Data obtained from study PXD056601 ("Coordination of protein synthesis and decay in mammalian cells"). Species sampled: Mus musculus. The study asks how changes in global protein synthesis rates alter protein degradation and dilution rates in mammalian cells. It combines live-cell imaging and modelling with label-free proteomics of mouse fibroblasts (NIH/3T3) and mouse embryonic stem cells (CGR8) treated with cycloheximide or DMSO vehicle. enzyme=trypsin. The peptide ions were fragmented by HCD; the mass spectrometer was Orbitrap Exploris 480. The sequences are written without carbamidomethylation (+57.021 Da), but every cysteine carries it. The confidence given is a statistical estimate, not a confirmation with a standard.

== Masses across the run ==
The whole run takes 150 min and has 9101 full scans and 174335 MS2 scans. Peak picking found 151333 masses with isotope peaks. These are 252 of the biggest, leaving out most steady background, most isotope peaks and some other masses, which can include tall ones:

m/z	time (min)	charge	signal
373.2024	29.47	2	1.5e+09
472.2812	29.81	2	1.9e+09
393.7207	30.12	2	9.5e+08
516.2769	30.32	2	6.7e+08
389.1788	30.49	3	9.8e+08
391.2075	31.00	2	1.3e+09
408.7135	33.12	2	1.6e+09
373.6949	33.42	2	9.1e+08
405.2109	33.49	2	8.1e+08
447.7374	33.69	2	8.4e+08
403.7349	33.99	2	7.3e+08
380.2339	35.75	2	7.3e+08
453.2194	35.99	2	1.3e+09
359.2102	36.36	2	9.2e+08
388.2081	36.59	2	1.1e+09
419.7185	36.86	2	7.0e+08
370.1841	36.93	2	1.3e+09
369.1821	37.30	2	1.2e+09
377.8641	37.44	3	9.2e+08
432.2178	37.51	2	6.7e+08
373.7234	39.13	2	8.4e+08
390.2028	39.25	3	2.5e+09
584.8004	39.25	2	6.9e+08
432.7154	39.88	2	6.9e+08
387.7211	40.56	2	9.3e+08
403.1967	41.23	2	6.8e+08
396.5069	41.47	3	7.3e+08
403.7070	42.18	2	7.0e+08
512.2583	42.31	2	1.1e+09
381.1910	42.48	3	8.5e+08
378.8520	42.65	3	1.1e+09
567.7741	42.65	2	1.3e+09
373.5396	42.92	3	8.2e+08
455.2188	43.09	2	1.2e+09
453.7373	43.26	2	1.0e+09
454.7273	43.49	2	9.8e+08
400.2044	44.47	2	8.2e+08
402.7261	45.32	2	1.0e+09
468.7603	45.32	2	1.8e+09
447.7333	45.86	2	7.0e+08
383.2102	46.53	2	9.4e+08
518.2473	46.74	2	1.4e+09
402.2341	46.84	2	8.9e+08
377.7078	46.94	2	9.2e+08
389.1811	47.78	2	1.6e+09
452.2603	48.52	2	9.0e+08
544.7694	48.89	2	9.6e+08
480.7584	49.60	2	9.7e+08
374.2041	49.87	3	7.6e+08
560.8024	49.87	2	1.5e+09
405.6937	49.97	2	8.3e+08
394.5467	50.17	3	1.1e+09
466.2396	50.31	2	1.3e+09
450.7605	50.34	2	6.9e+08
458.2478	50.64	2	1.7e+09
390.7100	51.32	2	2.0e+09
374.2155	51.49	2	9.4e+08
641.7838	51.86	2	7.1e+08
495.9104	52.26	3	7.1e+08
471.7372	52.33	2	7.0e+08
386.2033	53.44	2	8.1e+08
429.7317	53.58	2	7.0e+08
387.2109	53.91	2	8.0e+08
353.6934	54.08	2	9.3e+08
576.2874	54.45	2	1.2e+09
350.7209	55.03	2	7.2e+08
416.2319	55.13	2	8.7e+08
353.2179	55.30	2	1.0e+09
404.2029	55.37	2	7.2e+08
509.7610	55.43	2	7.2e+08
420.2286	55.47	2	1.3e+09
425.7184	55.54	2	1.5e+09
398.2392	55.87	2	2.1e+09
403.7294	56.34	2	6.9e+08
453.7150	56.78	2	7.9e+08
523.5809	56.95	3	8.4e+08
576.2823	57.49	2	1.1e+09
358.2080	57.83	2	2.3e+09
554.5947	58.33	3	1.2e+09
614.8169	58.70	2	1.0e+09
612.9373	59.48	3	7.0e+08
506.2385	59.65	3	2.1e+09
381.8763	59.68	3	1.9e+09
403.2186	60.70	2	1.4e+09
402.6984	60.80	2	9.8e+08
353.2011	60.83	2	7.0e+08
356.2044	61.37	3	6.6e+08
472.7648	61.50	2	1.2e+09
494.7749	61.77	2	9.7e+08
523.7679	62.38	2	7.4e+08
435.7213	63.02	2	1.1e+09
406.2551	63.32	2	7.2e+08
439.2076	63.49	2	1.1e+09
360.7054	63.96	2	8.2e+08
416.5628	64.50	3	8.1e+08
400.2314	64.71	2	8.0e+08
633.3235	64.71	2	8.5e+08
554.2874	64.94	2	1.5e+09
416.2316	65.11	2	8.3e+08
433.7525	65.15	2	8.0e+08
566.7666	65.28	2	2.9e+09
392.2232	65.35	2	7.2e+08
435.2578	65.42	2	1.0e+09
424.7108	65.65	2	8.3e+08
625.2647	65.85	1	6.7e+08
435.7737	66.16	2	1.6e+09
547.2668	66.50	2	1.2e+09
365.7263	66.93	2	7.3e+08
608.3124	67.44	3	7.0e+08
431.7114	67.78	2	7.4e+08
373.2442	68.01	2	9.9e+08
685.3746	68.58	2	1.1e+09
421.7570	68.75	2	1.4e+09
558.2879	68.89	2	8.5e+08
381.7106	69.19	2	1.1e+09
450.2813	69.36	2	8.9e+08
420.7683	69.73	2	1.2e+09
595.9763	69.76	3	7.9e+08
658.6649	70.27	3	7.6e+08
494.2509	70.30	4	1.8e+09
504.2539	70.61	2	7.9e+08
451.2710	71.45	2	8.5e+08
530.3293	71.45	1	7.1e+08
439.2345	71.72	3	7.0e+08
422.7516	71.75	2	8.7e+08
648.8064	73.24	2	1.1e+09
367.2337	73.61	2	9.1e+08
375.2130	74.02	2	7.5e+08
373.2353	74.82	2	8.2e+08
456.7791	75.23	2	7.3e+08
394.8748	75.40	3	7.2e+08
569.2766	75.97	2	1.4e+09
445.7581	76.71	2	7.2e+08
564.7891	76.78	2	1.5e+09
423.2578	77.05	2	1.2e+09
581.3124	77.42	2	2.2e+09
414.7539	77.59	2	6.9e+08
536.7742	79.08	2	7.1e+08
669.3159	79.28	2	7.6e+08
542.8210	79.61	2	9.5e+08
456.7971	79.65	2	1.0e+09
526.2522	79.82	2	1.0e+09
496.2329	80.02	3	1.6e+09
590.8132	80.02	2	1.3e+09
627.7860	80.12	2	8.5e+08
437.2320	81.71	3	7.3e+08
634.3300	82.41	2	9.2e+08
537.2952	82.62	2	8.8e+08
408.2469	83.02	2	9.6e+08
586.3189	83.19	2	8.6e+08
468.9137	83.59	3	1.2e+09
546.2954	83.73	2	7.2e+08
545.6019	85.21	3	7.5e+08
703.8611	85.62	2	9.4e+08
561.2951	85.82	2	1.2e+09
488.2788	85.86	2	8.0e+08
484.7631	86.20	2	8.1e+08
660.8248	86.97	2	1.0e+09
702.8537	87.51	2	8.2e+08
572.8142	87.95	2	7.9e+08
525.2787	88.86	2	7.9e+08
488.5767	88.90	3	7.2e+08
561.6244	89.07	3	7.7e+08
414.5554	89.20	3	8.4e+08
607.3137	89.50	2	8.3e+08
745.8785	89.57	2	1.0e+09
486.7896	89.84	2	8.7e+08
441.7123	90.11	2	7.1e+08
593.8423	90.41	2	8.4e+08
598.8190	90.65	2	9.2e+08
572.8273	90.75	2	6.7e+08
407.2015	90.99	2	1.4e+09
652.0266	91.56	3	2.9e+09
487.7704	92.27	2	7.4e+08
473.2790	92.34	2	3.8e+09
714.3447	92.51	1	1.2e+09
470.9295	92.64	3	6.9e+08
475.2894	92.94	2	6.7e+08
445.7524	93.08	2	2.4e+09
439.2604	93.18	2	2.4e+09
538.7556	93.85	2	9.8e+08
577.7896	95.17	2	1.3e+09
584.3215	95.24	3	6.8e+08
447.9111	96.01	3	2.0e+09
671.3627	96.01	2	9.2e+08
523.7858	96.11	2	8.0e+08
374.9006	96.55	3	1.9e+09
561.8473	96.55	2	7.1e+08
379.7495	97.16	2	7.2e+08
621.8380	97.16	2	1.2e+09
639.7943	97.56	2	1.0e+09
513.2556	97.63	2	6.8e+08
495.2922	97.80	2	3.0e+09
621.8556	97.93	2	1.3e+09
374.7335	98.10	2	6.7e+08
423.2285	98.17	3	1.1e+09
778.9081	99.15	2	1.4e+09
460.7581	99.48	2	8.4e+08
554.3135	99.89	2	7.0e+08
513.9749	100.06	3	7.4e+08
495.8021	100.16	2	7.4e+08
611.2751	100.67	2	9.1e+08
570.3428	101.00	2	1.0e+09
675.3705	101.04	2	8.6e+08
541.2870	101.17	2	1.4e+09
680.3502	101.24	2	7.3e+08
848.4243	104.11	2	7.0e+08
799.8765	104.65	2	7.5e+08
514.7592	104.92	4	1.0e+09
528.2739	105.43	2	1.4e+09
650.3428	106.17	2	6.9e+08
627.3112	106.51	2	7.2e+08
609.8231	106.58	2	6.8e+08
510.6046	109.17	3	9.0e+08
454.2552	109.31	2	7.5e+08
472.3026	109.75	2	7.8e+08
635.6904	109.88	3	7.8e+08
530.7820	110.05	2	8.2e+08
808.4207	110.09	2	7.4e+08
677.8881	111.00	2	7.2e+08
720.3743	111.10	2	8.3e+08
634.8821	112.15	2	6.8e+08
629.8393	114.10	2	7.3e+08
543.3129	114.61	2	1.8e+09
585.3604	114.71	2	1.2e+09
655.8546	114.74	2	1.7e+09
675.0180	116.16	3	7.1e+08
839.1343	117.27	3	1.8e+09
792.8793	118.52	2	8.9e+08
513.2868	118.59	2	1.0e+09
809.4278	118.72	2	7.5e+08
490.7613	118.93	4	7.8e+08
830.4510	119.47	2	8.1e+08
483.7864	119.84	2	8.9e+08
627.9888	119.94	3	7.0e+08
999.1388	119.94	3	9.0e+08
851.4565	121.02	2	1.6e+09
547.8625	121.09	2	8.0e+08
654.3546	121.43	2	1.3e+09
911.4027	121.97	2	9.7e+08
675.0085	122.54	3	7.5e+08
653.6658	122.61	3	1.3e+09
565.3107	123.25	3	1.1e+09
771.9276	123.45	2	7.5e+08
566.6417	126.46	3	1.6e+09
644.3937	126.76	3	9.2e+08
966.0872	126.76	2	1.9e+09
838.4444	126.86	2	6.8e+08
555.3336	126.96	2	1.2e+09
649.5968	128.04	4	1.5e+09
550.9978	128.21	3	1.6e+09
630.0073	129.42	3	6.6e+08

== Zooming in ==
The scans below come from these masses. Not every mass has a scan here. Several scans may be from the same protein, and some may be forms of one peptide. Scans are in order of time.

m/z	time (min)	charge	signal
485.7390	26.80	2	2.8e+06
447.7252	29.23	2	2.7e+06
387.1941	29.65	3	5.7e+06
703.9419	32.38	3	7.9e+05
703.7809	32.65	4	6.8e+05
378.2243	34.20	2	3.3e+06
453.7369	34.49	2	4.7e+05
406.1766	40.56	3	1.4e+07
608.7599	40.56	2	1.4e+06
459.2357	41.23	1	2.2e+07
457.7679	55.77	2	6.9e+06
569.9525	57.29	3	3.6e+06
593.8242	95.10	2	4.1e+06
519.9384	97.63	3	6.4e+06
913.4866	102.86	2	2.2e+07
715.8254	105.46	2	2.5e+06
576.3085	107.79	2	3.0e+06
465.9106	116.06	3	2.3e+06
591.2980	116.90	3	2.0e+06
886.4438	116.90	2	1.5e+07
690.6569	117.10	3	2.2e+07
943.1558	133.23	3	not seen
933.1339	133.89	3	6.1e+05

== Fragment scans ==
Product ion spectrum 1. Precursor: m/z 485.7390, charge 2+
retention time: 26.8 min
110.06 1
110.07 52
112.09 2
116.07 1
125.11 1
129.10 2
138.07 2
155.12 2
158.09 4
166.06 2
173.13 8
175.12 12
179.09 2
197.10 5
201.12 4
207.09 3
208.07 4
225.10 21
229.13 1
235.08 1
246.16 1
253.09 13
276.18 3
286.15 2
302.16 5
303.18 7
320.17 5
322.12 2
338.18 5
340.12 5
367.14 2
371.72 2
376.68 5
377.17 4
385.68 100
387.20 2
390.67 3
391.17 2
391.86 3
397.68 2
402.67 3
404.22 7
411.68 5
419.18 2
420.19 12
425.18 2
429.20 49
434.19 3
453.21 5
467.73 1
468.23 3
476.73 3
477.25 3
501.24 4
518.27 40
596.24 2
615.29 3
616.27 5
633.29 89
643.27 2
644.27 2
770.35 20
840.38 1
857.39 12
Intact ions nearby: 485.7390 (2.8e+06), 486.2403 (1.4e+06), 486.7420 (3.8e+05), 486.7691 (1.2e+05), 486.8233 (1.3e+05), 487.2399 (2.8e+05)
Annotated peaks:
y1 +R: 175.12
y2 +A: 246.16
y3 +G: 303.18
y4 +T: 404.22
y5 +N: 518.27
y6 +D: 633.29
y7 +H: 770.35
y7^2: 385.68
y8 +S: 857.39
y8^2: 429.20
b2 +LS: 201.12
b3 +H: 338.18
b4 +D: 453.21
y1-NH3: 158.09
y2-NH3: 229.13
y3-NH3: 286.15
y4-NH3: 387.20
y5-NH3: 501.24
y6-H2O: 615.29
y6-NH3: 616.27
y7-H2O^2: 376.68
y7-NH3^2: 377.17
y8-H2O^2: 420.19
b3-H2O: 320.17
a2: 173.13
precursor-H2O^2: 476.73
internal SH-CO: 197.10
internal SH-H2O: 207.09
internal SH: 225.10
internal HD: 253.09
internal SHD-H2O: 322.12
internal SHD: 340.12
internal HDN: 367.14
H immonium: 110.07
R-NH3 immonium: 112.09
Suggested sequence: LSHDNTGAR (0.99)
From: Presequence protease, mitochondrial (Pitrm1, Q8K411)

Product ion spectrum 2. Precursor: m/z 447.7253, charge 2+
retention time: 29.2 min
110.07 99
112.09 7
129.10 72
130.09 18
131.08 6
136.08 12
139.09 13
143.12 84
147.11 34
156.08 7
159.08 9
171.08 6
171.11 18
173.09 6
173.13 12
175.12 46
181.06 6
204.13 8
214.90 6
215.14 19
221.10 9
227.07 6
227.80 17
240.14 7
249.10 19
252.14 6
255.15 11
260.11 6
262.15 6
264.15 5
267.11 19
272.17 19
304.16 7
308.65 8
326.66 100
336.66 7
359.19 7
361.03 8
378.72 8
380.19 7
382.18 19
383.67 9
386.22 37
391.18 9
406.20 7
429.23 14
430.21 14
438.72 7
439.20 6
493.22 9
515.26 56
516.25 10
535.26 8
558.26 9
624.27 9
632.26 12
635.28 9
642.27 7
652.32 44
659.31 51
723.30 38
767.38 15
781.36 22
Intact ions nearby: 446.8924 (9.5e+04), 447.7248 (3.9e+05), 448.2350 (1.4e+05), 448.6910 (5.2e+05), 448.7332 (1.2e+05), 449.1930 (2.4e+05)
Annotated peaks:
y1 +R: 175.12
y2 +P: 272.17
y3 +N: 386.22
y4 +E: 515.26
y5 +H: 652.32
y5^2: 326.66
y6 +E: 781.36
y6^2: 391.18
b3 +LEH: 380.19
y2-NH3: 255.15
y6-H2O^2: 382.18
a2: 215.14
precursor-H2O^2: 438.72
internal EH-H2O: 249.10
internal EH: 267.11
H immonium: 110.07
R-NH3 immonium: 112.09
Suggested sequence: LEHENPR (0.99)
From: Presequence protease, mitochondrial (Pitrm1, Q8K411)

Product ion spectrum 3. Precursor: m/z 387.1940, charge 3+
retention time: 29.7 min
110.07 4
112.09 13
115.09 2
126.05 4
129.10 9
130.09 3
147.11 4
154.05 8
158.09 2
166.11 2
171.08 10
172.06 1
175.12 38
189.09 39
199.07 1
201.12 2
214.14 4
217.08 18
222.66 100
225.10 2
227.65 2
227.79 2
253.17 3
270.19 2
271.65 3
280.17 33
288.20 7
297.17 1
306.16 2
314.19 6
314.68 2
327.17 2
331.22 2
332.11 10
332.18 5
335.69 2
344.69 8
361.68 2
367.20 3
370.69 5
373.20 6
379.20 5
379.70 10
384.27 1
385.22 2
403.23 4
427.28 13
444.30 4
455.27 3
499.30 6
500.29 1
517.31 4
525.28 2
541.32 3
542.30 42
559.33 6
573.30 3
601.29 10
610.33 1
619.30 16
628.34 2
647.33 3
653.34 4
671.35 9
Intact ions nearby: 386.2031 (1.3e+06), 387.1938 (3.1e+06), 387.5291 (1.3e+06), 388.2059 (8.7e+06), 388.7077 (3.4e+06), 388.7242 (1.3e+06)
Annotated peaks:
y1 +R: 175.12
y2 +L: 288.20
y3 +R: 444.30
y3^2: 222.66
y4 +D: 559.33
y4^2: 280.17
y5^2 +E: 344.69
y1-NH3: 158.09
y2-H2O: 270.19
y3-NH3: 427.28
y3-NH3^2: 214.14
y4-H2O: 541.32
y4-NH3: 542.30
y4-NH3^2: 271.65
y5-NH3: 671.35
y5-H2O^2: 335.69
a2: 201.12
internal DRL: 385.22
R-NH3 immonium: 112.09
Suggested sequence: LDNEEDRLR (0.95)
From: G protein-coupled receptor kinase 3 (Grk3, Q3UYH7)

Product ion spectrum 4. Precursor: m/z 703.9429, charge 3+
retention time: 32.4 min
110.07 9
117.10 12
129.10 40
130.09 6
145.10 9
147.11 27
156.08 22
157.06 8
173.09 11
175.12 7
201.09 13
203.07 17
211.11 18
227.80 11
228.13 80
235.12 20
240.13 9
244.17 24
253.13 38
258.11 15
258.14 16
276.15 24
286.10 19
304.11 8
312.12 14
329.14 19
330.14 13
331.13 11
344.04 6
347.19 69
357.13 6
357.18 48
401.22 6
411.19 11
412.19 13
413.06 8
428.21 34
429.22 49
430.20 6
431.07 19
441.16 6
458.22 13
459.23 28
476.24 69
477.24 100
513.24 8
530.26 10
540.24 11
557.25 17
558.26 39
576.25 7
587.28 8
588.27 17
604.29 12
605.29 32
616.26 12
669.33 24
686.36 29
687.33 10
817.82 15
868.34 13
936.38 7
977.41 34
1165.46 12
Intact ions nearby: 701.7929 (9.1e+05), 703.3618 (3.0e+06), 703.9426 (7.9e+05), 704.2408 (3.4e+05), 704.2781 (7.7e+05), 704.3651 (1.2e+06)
Annotated peaks:
y1 +H: 156.08
y2 +P: 253.13
y7^2: 411.19
y8 +D: 936.38
y11^2 +TGH: 616.26
y15^2: 817.82
y16^2 +T: 868.34
b2 +SD: 203.07
b3 +T: 304.11
y2-H2O: 235.12
b3-H2O: 286.10
H immonium: 110.07
Suggested sequence: SDTATGGECTGHDSHSQEPH (0.90)
From: UBX domain-containing protein 4 (Ubxn4, Q8VCH8)

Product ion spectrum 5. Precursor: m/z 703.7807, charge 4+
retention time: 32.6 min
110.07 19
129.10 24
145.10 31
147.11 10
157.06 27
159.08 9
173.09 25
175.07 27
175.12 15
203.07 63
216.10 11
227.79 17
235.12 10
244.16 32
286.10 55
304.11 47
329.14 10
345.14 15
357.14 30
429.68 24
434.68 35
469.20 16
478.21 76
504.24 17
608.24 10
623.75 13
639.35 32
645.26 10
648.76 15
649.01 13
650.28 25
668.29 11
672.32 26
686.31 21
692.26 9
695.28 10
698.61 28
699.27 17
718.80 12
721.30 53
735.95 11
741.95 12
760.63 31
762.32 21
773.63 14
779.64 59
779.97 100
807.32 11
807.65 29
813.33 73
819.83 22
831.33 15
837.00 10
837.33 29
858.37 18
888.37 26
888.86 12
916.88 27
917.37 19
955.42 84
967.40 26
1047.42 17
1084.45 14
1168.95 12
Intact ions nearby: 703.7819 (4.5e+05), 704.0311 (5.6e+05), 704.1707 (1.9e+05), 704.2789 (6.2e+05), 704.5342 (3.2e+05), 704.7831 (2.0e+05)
Relative to scan 4, the neutral mass is about 702.29 Da heavier. Shared peaks include scan 4's b2 and b3. Shifted by that mass, divided by the ion's charge: scan 4's y1 to 858.37 (y7 here), y2 to 955.42 (y8 here), y7^2 to 762.32 (y13^2 here), y11^2 to 967.40 (y17^2 here), y15^2 to 1168.95 (y21^2 here).
Annotated peaks:
y1 +R: 175.12
y4 +SNQ: 504.24
y6 +GC: 721.30
y7 +H: 858.37
y7^2: 429.68
y8 +P: 955.42
y8^2: 478.21
y9 +E: 1084.45
y11^2 +SQ: 650.28
y12^2 +H: 718.80
y13^2 +S: 762.32
y14^2 +D: 819.83
y15^2 +H: 888.37
y16^2 +G: 916.88
y17^2 +T: 967.40
y17^3: 645.26
y18^2 +C: 1047.42
y18^3: 698.61
y20^3 +GE: 760.63
y21^2 +G: 1168.95
y21^3: 779.64
y22^3 +T: 813.33
y23^3 +A: 837.00
b2 +SD: 203.07
b3 +T: 304.11
y8-H2O^2: 469.20
b3-H2O: 286.10
b4-H2O: 357.14
a2: 175.07
precursor-H2O^4: 699.27
internal TA-CO: 145.10
internal TG: 159.08
internal TA: 173.09
internal SQ: 216.10
internal PH: 235.12
internal SQE: 345.14
H immonium: 110.07
y21^3 13C: 779.97
y23^3 13C: 837.33
Suggested sequence: SDTATGGECTGHDSHSQEPHGCSNQR (0.99)
From: UBX domain-containing protein 4 (Ubxn4, Q8VCH8)

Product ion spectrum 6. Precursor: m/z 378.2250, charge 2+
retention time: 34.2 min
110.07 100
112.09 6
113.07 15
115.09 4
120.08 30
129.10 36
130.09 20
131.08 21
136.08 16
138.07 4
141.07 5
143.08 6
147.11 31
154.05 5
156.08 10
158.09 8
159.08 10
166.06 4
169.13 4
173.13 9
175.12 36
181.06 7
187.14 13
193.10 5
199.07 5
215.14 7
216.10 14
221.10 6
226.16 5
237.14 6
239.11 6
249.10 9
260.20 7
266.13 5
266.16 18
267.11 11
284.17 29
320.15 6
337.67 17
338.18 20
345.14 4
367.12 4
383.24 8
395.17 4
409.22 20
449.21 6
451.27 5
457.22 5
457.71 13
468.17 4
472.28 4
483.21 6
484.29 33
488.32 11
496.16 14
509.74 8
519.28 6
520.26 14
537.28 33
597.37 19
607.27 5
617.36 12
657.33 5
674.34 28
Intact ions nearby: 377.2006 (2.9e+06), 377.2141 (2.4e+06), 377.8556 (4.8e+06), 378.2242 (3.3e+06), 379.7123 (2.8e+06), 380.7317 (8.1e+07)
Annotated peaks:
y1 +K: 147.11
y2 +H: 284.17
y3 +V: 383.24
y4 +T: 484.29
y5 +I: 597.37
b2 +GT: 159.08
b5 +ITV: 472.28
y1-H2O: 129.10
y1-NH3: 130.09
y2-H2O: 266.16
b2-H2O: 141.07
a2: 131.08
internal TVH: 338.18
H immonium: 110.07
Suggested sequence: GTITVHK (0.98)
From: Kinesin-like protein KIF3A (Kif3a, P28741)

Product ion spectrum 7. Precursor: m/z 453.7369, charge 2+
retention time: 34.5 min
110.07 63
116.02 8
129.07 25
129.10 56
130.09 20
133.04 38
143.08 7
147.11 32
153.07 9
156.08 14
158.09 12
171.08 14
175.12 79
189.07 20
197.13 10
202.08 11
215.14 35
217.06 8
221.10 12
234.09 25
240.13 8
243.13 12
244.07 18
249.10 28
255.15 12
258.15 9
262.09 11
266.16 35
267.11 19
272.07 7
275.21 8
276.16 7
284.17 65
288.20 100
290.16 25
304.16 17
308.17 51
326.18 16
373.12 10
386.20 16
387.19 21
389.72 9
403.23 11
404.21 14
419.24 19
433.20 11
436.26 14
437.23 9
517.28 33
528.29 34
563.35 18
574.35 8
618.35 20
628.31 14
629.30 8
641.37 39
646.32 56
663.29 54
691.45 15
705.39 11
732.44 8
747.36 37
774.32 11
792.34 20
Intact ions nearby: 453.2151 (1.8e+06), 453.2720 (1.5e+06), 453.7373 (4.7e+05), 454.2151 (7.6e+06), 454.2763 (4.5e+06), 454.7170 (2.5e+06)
Annotated peaks:
y1 +K: 147.11
y2 +K: 275.21
y5 +ALD: 574.35
y6 +M: 705.39
b2 +SN: 202.08
y1-H2O: 129.10
y1-NH3: 130.09
Suggested sequence: SNMALDKK (0.75)
From: Lysine-rich nucleolar protein 1 (Knop1, Q9Z2Q2), if the peptide is right

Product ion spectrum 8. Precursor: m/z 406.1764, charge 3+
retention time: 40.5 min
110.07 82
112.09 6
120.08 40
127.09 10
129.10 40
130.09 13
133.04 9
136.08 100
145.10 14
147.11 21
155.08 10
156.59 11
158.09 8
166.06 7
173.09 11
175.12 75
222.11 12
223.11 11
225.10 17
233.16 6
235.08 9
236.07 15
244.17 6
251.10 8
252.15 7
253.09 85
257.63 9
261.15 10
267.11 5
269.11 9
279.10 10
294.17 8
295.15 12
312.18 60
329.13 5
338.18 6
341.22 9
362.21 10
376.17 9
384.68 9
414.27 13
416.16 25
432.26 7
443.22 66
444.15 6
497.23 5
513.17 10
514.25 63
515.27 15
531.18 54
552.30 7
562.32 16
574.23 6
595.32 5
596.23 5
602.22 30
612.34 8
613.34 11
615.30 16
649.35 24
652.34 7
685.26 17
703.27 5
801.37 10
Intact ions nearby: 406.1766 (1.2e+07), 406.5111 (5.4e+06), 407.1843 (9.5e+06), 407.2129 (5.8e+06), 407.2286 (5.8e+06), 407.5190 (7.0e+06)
Annotated peaks:
y1 +R: 175.12
y2 +H: 312.18
y2^2: 156.59
y3 +M: 443.22
y3^2: 222.11
y4 +A: 514.25
y4^2: 257.63
y5 +T: 615.30
y7 +DA: 801.37
b2 +DH: 253.09
b3 +Y: 416.16
b4 +D: 531.18
b5 +A: 602.22
b6 +T: 703.27
y1-NH3: 158.09
y2-H2O: 294.17
y2-NH3: 295.15
y4-NH3: 497.23
b2-H2O: 235.08
b4-H2O: 513.17
b6-H2O: 685.26
a2: 225.10
a5: 574.23
internal AT-CO: 145.10
internal AT-H2O: 155.08
internal AT: 173.09
internal YD-CO: 251.10
internal MH: 269.11
internal YD: 279.10
H immonium: 110.07
R-NH3 immonium: 112.09
Y immonium: 136.08
Suggested sequence: DHYDATAMHR (0.99)
From: 26S proteasome non-ATPase regulatory subunit 10 (Psmd10, Q9Z2X2)

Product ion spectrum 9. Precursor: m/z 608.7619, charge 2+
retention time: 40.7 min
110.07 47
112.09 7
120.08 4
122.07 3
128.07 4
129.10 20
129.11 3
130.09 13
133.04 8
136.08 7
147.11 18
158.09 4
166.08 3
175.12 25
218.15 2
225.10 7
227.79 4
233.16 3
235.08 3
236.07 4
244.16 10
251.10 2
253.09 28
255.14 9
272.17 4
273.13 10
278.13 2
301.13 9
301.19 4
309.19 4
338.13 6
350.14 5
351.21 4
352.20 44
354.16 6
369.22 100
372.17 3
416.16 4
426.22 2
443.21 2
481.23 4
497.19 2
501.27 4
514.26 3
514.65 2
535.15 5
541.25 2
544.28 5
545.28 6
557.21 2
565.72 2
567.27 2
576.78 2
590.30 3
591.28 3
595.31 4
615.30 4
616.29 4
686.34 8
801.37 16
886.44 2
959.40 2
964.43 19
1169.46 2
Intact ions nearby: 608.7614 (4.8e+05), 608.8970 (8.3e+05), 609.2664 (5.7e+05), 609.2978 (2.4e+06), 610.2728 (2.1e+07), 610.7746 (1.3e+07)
The same neutral mass as scan 8, at another charge and at about the same time. The peaks in common include that scan's b2, b3, y1, y3, y4, y5 and y7.
Annotated peaks:
y1 +R: 175.12
y3 +MH: 443.21
y4 +A: 514.26
y5 +T: 615.30
y6 +A: 686.34
y7 +D: 801.37
y8 +Y: 964.43
b2 +DH: 253.09
b3 +Y: 416.16
y1-NH3: 158.09
b2-H2O: 235.08
a2: 225.10
internal YDA: 350.14
H immonium: 110.07
R-NH3 immonium: 112.09
R immonium: 129.11
Y immonium: 136.08
Suggested sequence: DHYDATAMHR (0.99)
From: 26S proteasome non-ATPase regulatory subunit 10 (Psmd10, Q9Z2X2)

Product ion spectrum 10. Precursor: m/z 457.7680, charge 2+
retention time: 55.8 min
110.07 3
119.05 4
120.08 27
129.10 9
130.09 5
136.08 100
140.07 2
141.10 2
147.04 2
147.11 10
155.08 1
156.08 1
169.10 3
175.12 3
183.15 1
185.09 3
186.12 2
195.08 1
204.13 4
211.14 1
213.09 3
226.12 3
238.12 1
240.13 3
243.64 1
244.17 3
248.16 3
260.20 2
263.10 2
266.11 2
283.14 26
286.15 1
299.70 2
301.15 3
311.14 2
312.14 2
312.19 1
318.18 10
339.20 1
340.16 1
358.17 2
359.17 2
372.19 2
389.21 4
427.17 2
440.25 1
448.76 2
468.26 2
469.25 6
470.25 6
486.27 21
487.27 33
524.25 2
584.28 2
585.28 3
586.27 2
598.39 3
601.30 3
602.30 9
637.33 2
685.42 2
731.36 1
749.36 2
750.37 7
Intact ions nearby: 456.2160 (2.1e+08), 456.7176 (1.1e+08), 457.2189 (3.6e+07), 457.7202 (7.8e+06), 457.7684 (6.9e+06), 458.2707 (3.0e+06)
Annotated peaks:
y1 +K: 147.11
y2 +I: 260.20
y5 +PQL: 598.39
y5^2: 299.70
y6 +S: 685.42
y1-H2O: 129.10
y1-NH3: 130.09
b2-NH3: 213.09
b5-H2O: 524.25
b6-H2O: 637.33
precursor-H2O^2: 448.76
Suggested sequence: QTSPQLIK (0.90)
From: Probable E3 ubiquitin-protein ligase HERC4 (Herc4, Q6PAV2)
Probable second peptide in the scan: YFDPANGK [z=2] - y2 204.13, b2 311.14, y3 318.18, y4 389.21, y5 486.27, y6 601.30

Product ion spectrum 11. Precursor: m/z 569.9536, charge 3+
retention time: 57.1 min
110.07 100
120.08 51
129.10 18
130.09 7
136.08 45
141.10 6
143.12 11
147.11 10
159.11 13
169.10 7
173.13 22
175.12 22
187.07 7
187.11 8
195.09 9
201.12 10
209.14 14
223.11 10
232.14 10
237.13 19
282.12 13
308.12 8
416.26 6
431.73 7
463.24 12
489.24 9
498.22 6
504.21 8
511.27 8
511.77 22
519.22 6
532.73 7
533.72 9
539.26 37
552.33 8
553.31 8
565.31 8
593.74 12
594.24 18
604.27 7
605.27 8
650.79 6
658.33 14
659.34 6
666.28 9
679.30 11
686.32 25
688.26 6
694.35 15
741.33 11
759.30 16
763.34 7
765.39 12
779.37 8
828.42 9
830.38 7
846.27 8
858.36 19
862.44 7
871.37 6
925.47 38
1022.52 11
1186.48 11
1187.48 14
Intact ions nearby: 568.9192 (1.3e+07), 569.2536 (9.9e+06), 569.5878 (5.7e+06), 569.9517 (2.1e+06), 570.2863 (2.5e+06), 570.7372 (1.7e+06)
Annotated peaks:
y1 +K: 147.11
y7: 828.42
y8 +P: 925.47
y8^2: 463.24
y9 +P: 1022.52
y9^2: 511.77
b2 +HV: 237.13
b6: 539.26
b7 +F: 686.32
y1-H2O: 129.10
y1-NH3: 130.09
a2: 209.14
a6: 511.27
a7: 658.33
internal PSTNEH: 666.28
H immonium: 110.07
F immonium: 120.08
Suggested sequence: HVSSGAFPPSTNEHLK (0.90)
From: Glutaredoxin-3 (Glrx3, Q9CQM9)

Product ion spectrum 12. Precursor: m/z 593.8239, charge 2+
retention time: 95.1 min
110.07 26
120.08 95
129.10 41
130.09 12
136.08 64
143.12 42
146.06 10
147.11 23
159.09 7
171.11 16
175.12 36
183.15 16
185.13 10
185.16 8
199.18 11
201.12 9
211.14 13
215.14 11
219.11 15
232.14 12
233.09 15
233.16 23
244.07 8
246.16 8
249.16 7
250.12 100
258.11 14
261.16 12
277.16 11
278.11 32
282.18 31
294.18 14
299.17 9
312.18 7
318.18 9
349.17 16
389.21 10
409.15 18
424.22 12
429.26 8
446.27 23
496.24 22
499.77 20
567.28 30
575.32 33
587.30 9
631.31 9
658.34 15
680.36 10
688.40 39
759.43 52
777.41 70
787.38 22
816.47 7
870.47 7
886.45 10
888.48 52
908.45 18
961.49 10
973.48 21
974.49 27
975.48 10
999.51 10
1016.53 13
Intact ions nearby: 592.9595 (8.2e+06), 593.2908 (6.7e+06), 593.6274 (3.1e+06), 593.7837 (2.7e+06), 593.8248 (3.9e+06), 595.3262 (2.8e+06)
Annotated peaks:
y1 +R: 175.12
y2 +A: 246.16
y4 +TV: 446.27
y5 +E: 575.32
y6 +L: 688.40
y7 +A: 759.43
y8 +E: 888.48
y9 +Q: 1016.53
b2 +GL: 171.11
b3 +Q: 299.17
y8-H2O: 870.47
y9-NH3: 999.51
y9-H2O^2: 499.77
a2: 143.12
Suggested sequence: GLQEALETVAR (0.99)
From: Esterase OVCA2 (Ovca2, Q9D7E3)

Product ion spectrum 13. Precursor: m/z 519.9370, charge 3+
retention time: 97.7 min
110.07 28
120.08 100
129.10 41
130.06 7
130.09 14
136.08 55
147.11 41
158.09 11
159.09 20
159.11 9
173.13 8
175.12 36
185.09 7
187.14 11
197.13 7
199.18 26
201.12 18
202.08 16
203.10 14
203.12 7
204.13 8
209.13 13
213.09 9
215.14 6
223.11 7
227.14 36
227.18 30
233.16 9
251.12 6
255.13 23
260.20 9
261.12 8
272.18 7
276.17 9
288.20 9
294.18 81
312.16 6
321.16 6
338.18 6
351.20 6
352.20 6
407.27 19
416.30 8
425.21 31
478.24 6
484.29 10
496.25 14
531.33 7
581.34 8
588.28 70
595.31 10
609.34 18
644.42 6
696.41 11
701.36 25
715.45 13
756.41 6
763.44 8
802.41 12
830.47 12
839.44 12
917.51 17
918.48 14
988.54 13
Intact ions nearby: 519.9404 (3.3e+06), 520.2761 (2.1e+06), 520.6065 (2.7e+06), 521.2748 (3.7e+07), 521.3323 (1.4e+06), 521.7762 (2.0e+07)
Annotated peaks:
y1 +R: 175.12
y2 +Y: 338.18
y3 +S: 425.21
y4 +Y: 588.28
y5 +L: 701.36
y6 +T: 802.41
b2 +LT: 215.14
b3 +H: 352.20
b5 +SG: 496.25
b6 +I: 609.34
b7 +F: 756.41
y1-NH3: 158.09
y2-NH3: 321.16
b2-H2O: 197.13
b5-H2O: 478.24
b8-H2O: 839.44
a2: 187.14
a6: 581.34
H immonium: 110.07
F immonium: 120.08
Y immonium: 136.08
Suggested sequence: LTHSGIFTLYSYR (0.90)
From: Presequence protease, mitochondrial (Pitrm1, Q8K411)

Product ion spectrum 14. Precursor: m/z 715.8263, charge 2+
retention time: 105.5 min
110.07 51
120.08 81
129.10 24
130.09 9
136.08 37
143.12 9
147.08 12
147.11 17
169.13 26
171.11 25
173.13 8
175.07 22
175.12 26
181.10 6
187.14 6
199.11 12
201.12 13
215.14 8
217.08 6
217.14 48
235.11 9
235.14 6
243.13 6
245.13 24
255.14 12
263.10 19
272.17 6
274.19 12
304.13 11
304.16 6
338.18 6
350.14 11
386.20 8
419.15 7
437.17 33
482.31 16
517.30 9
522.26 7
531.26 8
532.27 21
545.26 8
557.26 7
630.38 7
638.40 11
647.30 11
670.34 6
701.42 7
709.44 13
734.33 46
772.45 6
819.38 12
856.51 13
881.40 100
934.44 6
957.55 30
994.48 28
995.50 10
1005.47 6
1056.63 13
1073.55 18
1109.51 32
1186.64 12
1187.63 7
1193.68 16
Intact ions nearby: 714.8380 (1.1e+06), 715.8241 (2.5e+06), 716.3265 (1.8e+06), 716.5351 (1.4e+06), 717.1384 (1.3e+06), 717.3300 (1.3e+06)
Annotated peaks:
y1 +R: 175.12
y2 +V: 274.19
y4 +EE: 532.27
y5 +D: 647.30
y6 +S: 734.33
y7 +F: 881.40
y8 +I: 994.48
y9 +D: 1109.51
b2 +SS: 175.07
b4 +FD: 437.17
y3-NH3: 386.20
b3-H2O: 304.13
a2: 147.08
internal SF: 235.11
internal FD: 263.10
internal SFD: 350.14
F immonium: 120.08
Suggested sequence: SSFDIFSDEEVR (0.99)
From: Glutaredoxin-3 (Glrx3, Q9CQM9)

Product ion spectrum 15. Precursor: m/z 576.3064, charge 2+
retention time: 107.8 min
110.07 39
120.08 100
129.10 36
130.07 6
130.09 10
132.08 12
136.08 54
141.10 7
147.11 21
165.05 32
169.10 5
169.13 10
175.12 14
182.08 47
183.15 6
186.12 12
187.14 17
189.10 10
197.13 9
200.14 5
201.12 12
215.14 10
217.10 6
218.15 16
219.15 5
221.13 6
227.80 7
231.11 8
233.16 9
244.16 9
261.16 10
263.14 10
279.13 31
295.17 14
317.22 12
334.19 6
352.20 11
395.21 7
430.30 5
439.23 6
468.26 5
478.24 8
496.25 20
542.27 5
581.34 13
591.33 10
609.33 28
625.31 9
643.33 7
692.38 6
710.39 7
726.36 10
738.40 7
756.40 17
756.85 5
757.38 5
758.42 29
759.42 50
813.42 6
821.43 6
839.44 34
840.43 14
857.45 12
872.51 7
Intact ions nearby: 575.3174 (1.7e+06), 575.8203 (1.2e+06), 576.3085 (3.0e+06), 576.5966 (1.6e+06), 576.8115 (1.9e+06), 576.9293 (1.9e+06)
Against scan 13, this peptide measures about 406.19 Da lighter. The peaks in common include that scan's b2, b3, b5, b6 and b7. Shifted by that mass: that scan's y4 to 182.08 (y1 here), y5 to 295.17 (y2 here).
Annotated peaks:
y1 +Y: 182.08
y2 +L: 295.17
b2 +LT: 215.14
b3 +H: 352.20
b4 +S: 439.23
b5 +G: 496.25
b6 +I: 609.33
b7 +F: 756.40
b8 +T: 857.45
b2-H2O: 197.13
b3-H2O: 334.19
b5-H2O: 478.24
b6-H2O: 591.33
b7-H2O: 738.40
b8-H2O: 839.44
a2: 187.14
a5: 468.26
a6: 581.34
internal IF-CO: 233.16
internal IF: 261.16
internal HSGI: 395.21
H immonium: 110.07
F immonium: 120.08
Y immonium: 136.08
Suggested sequence: LTHSGIFTLY (0.99)
From: Presequence protease, mitochondrial (Pitrm1, Q8K411)

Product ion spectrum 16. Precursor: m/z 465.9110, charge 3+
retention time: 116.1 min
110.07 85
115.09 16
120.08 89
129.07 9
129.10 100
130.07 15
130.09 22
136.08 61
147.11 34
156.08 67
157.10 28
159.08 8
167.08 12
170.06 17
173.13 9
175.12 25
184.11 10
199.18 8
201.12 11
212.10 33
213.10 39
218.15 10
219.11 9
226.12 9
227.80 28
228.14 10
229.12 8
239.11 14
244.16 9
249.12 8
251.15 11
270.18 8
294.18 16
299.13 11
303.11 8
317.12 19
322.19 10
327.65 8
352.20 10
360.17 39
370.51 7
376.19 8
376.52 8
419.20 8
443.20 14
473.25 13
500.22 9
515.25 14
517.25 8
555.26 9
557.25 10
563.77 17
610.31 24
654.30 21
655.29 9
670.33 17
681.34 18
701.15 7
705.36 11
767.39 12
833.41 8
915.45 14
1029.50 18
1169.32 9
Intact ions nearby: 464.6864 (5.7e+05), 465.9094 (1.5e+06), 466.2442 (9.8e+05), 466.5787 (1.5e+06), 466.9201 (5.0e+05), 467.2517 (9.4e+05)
Annotated peaks:
y1 +H: 156.08
y2 +G: 213.10
y3 +F: 360.17
y4 +I: 473.25
y5 +H: 610.31
y6 +A: 681.34
y8 +SF: 915.45
y9 +N: 1029.50
y9^2: 515.25
y10^2 +P: 563.77
y10^3: 376.19
b2 +GV: 157.10
b3 +I: 270.18
y10-NH3^2: 555.26
a2: 129.10
internal PN-CO: 184.11
internal PN: 212.10
internal FA: 219.11
internal HI: 251.15
internal PNS: 299.13
internal AHI: 322.19
internal PNSFAH: 654.30
H immonium: 110.07
F immonium: 120.08
Suggested sequence: GVIPNSFAHIFGH (0.99)
From: Kinesin-like protein KIF3A (Kif3a, P28741)

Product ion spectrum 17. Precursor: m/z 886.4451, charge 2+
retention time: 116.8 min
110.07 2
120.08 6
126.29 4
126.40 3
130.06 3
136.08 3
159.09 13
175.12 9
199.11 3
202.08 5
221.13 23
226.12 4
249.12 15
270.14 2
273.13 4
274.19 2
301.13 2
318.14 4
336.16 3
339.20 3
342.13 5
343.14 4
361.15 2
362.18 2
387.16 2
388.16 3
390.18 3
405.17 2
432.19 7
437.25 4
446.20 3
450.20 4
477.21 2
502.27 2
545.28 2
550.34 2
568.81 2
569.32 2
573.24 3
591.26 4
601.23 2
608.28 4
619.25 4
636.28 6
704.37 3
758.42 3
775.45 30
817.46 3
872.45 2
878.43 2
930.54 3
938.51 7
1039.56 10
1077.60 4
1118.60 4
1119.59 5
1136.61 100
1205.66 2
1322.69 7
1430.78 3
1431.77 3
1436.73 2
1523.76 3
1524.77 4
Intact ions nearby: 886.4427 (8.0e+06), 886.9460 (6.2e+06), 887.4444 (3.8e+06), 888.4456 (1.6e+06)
Annotated peaks:
y1 +R: 175.12
y2 +V: 274.19
y3 +Y: 437.25
y4 +L: 550.34
y6 +PQ: 775.45
y7 +Y: 938.51
y8 +T: 1039.56
y9 +P: 1136.61
y9^2: 568.81
y10 +W: 1322.69
y11 +N: 1436.73
y12 +S: 1523.76
b2 +TF: 249.12
b3 +S: 336.16
b4 +N: 450.20
b5 +W: 636.28
y6-NH3: 758.42
y9-H2O: 1118.60
b3-H2O: 318.14
b4-H2O: 432.19
b5-NH3: 619.25
a2: 221.13
a5: 608.28
internal PT: 199.11
internal SN: 202.08
internal PQ: 226.12
internal NW-CO: 273.13
internal NW: 301.13
internal PQL: 339.20
internal SNW: 388.16
internal YPQL: 502.27
F immonium: 120.08
Y immonium: 136.08
W immonium: 159.09
y9-H2O 13C: 1119.59
y12 13C: 1524.77
Suggested sequence: TFSNWPTYPQLYVR (0.99)
From: Glutaredoxin-3 (Glrx3, Q9CQM9)

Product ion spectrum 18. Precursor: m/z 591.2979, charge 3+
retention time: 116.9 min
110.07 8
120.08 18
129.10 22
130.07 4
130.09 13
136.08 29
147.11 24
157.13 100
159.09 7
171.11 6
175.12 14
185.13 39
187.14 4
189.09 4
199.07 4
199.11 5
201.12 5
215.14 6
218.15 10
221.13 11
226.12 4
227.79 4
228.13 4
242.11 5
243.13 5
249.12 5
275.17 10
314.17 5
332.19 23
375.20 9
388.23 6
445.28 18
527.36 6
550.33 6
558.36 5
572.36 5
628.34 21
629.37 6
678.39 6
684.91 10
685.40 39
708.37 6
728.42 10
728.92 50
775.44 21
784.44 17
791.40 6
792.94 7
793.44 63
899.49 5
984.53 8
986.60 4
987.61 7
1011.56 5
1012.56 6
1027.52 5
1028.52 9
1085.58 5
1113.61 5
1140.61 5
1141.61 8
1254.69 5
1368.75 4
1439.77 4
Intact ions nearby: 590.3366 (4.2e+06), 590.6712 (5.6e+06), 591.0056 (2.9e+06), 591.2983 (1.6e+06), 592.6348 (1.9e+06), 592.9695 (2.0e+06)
The same neutral mass as scan 17, in a different charge state and at about the same time. The peaks in common include scan 17's b2, y1, y4 and y6.
Annotated peaks:
y1 +R: 175.12
y4 +LYV: 550.33
y5 +Q: 678.39
y6 +P: 775.44
y6^2: 388.23
b2 +TF: 249.12
a2: 221.13
F immonium: 120.08
Y immonium: 136.08
W immonium: 159.09
Suggested sequence: TFSNWPTYPQLYVR (0.90)
From: Glutaredoxin-3 (Glrx3, Q9CQM9)
Probable second peptide in the scan: ALESPERPFLAILGGAK [z=3] - y1 147.11, b2 185.13, y2 218.15, y3 275.17, b3 314.17, y4 332.19, y5 445.28, y6 558.36, y10 986.60, b9 1027.52

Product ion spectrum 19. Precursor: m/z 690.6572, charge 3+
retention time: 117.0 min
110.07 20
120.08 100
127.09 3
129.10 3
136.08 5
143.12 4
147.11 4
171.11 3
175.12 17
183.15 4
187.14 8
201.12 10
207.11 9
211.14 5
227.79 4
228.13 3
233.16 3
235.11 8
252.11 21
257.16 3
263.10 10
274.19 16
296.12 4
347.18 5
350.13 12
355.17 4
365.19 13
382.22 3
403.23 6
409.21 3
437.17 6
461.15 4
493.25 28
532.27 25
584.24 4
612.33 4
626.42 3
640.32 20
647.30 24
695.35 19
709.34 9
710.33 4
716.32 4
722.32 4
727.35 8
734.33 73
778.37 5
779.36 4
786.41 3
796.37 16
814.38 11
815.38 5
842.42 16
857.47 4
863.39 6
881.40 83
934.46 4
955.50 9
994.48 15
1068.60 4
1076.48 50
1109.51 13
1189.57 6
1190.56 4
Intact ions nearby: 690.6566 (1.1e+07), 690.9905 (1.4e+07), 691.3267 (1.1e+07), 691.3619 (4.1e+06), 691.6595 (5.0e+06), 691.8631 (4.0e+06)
Relative to scan 14, the neutral mass is about 639.31 Da heavier. The peaks in common include that scan's y1, y2, y4, y5, y6, y7, y8 and y9. Shifted by that mass: scan 14's b2 to 814.38 (b7 here), b4 to 1076.48 (b9 here).
Annotated peaks:
y1 +R: 175.12
y2 +V: 274.19
y3 +E: 403.23
y4 +E: 532.27
y5 +D: 647.30
y6 +S: 734.33
y7 +F: 881.40
y8 +I: 994.48
y9 +D: 1109.51
b2 +HN: 252.11
b3 +I: 365.19
b4 +Q: 493.25
b5 +F: 640.32
b6 +S: 727.35
b7 +S: 814.38
b9 +FD: 1076.48
y2-NH3: 257.16
y6-H2O: 716.32
y7-H2O: 863.39
b3-H2O: 347.18
b6-H2O: 709.34
b6-H2O^2: 355.17
b7-H2O: 796.37
a5: 612.33
internal FS-CO: 207.11
internal NI: 228.13
internal FS: 235.11
internal FD: 263.10
internal SFD: 350.13
internal SSFD: 437.17
internal SDEE: 461.15
H immonium: 110.07
F immonium: 120.08
Suggested sequence: HNIQFSSFDIFSDEEVR (0.99)
From: Glutaredoxin-3 (Glrx3, Q9CQM9)

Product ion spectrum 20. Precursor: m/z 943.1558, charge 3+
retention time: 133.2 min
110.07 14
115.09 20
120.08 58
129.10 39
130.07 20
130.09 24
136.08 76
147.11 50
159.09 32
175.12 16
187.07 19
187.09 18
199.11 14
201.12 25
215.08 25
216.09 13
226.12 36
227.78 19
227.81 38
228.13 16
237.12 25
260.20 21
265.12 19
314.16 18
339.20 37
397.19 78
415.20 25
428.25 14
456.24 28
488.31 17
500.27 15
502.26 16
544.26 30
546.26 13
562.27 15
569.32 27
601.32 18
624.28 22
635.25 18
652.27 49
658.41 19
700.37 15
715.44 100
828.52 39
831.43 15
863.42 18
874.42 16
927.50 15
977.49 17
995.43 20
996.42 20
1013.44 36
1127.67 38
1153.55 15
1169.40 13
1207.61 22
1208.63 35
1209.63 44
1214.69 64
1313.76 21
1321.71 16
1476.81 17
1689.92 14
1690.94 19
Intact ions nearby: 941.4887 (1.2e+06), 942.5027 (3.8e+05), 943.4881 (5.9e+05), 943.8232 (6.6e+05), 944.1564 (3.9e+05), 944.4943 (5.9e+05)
Annotated peaks:
y1 +K: 147.11
y2 +I: 260.20
y4 +DI: 488.31
y6 +GL: 658.41
y7 +G: 715.44
y8 +I: 828.52
y11 +GEL: 1127.67
y12 +S: 1214.69
y13 +V: 1313.76
b2 +TY: 265.12
b5 +SNW: 652.27
b8 +PTY: 1013.44
y1-H2O: 129.10
y1-NH3: 130.09
b5-NH3: 635.25
b8-H2O: 995.43
b8-NH3: 996.42
a2: 237.12
a5: 624.28
internal GE: 187.07
internal PT: 199.11
internal PQ: 226.12
internal IGG: 228.13
internal PQL: 339.20
internal YPQL: 502.26
internal PTYPQL: 700.37
Y immonium: 136.08
W immonium: 159.09
Suggested sequence: TYSNWPTYPQLYVSGELIGGLDIIK (0.99)
From: Glutaredoxin-3 (Glrx3, Q9CQM9)

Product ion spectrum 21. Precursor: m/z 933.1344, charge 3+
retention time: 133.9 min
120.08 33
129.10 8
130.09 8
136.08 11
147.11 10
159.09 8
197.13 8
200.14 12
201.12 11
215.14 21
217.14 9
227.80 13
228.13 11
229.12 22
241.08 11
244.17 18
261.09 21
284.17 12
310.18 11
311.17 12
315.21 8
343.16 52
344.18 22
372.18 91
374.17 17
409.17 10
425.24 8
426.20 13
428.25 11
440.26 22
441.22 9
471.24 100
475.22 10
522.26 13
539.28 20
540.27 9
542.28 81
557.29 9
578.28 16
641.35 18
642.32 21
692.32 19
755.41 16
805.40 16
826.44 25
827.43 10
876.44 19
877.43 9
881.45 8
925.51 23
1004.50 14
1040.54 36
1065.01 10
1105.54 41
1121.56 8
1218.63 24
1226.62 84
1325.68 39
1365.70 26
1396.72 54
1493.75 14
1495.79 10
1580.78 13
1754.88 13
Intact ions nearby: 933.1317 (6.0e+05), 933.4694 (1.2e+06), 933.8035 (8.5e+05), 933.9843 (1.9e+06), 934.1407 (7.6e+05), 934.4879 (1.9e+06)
Annotated peaks:
y1 +K: 147.11
y2 +Y: 310.18
y3 +M: 441.22
y4 +H: 578.28
y5 +N: 692.32
y6 +L: 805.40
y7 +A: 876.44
y8 +Q: 1004.50
y9 +T: 1105.54
y10 +L: 1218.63
y11 +F: 1365.70
y13 +GA: 1493.75
y14 +S: 1580.78
b2 +LD: 229.12
b3 +N: 343.16
b5 +LT: 557.29
y1-H2O: 129.10
y1-NH3: 130.09
b5-H2O: 539.28
b5-NH3: 540.27
a2: 201.12
internal LME: 374.17
internal TLME: 475.22
F immonium: 120.08
Y immonium: 136.08
Suggested sequence: LDNLTLMEISSSGAFLTQALNHMYK (0.99)
From: DNA replication complex GINS protein PSF2 (Gins2, Q9D600)

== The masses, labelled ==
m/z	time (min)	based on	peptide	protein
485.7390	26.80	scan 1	LSHDNTGAR	Pitrm1
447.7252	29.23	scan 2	LEHENPR	Pitrm1
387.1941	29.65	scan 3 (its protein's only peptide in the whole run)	LDNEEDRLR	Grk3 (rests on one peptide)
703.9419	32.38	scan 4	SDTATGGECTGHDSHSQEPH	Ubxn4
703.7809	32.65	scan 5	SDTATGGECTGHDSHSQEPHGCSNQR	Ubxn4
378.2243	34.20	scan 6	GTITVHK	Kif3a
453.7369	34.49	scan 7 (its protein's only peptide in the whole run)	SNMALDKK (uncertain)	Knop1, if the peptide is right (rests on one peptide)
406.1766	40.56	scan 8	DHYDATAMHR	Psmd10
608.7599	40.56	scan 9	DHYDATAMHR	Psmd10
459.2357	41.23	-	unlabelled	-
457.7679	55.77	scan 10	QTSPQLIK	Herc4
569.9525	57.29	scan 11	HVSSGAFPPSTNEHLK	Glrx3
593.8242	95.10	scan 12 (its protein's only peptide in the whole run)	GLQEALETVAR	Ovca2 (rests on one peptide)
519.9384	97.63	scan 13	LTHSGIFTLYSYR	Pitrm1
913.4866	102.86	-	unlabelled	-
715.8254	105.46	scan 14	SSFDIFSDEEVR	Glrx3
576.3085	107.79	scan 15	LTHSGIFTLY	Pitrm1
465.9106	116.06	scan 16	GVIPNSFAHIFGH	Kif3a
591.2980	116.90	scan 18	TFSNWPTYPQLYVR	Glrx3
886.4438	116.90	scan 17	TFSNWPTYPQLYVR	Glrx3
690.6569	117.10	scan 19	HNIQFSSFDIFSDEEVR	Glrx3
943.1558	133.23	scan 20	TYSNWPTYPQLYVSGELIGGLDIIK	Glrx3
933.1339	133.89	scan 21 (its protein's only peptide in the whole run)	LDNLTLMEISSSGAFLTQALNHMYK	Gins2 (rests on one peptide)

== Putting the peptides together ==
- Scans 1, 2, 13 and 15: 4 peptides of Presequence protease, mitochondrial (Pitrm1, Q8K411). These scans cover residues 67-75, 184-190 and 911-923 of its 1036 residues.
- Scans 4 and 5: 2 peptides of UBX domain-containing protein 4 (Ubxn4, Q8VCH8). These scans cover residues 164-189 of its 506 residues.
- Scans 6 and 16: 2 peptides of Kinesin-like protein KIF3A (Kif3a, P28741). These scans cover residues 44-50 and 121-133 of its 701 residues.
- Scans 11, 14, 17, 18, 19 and 20: 5 peptides of Glutaredoxin-3 (Glrx3, Q9CQM9). These scans cover residues 117-132, 174-190, 195-219 and 297-310 of its 337 residues.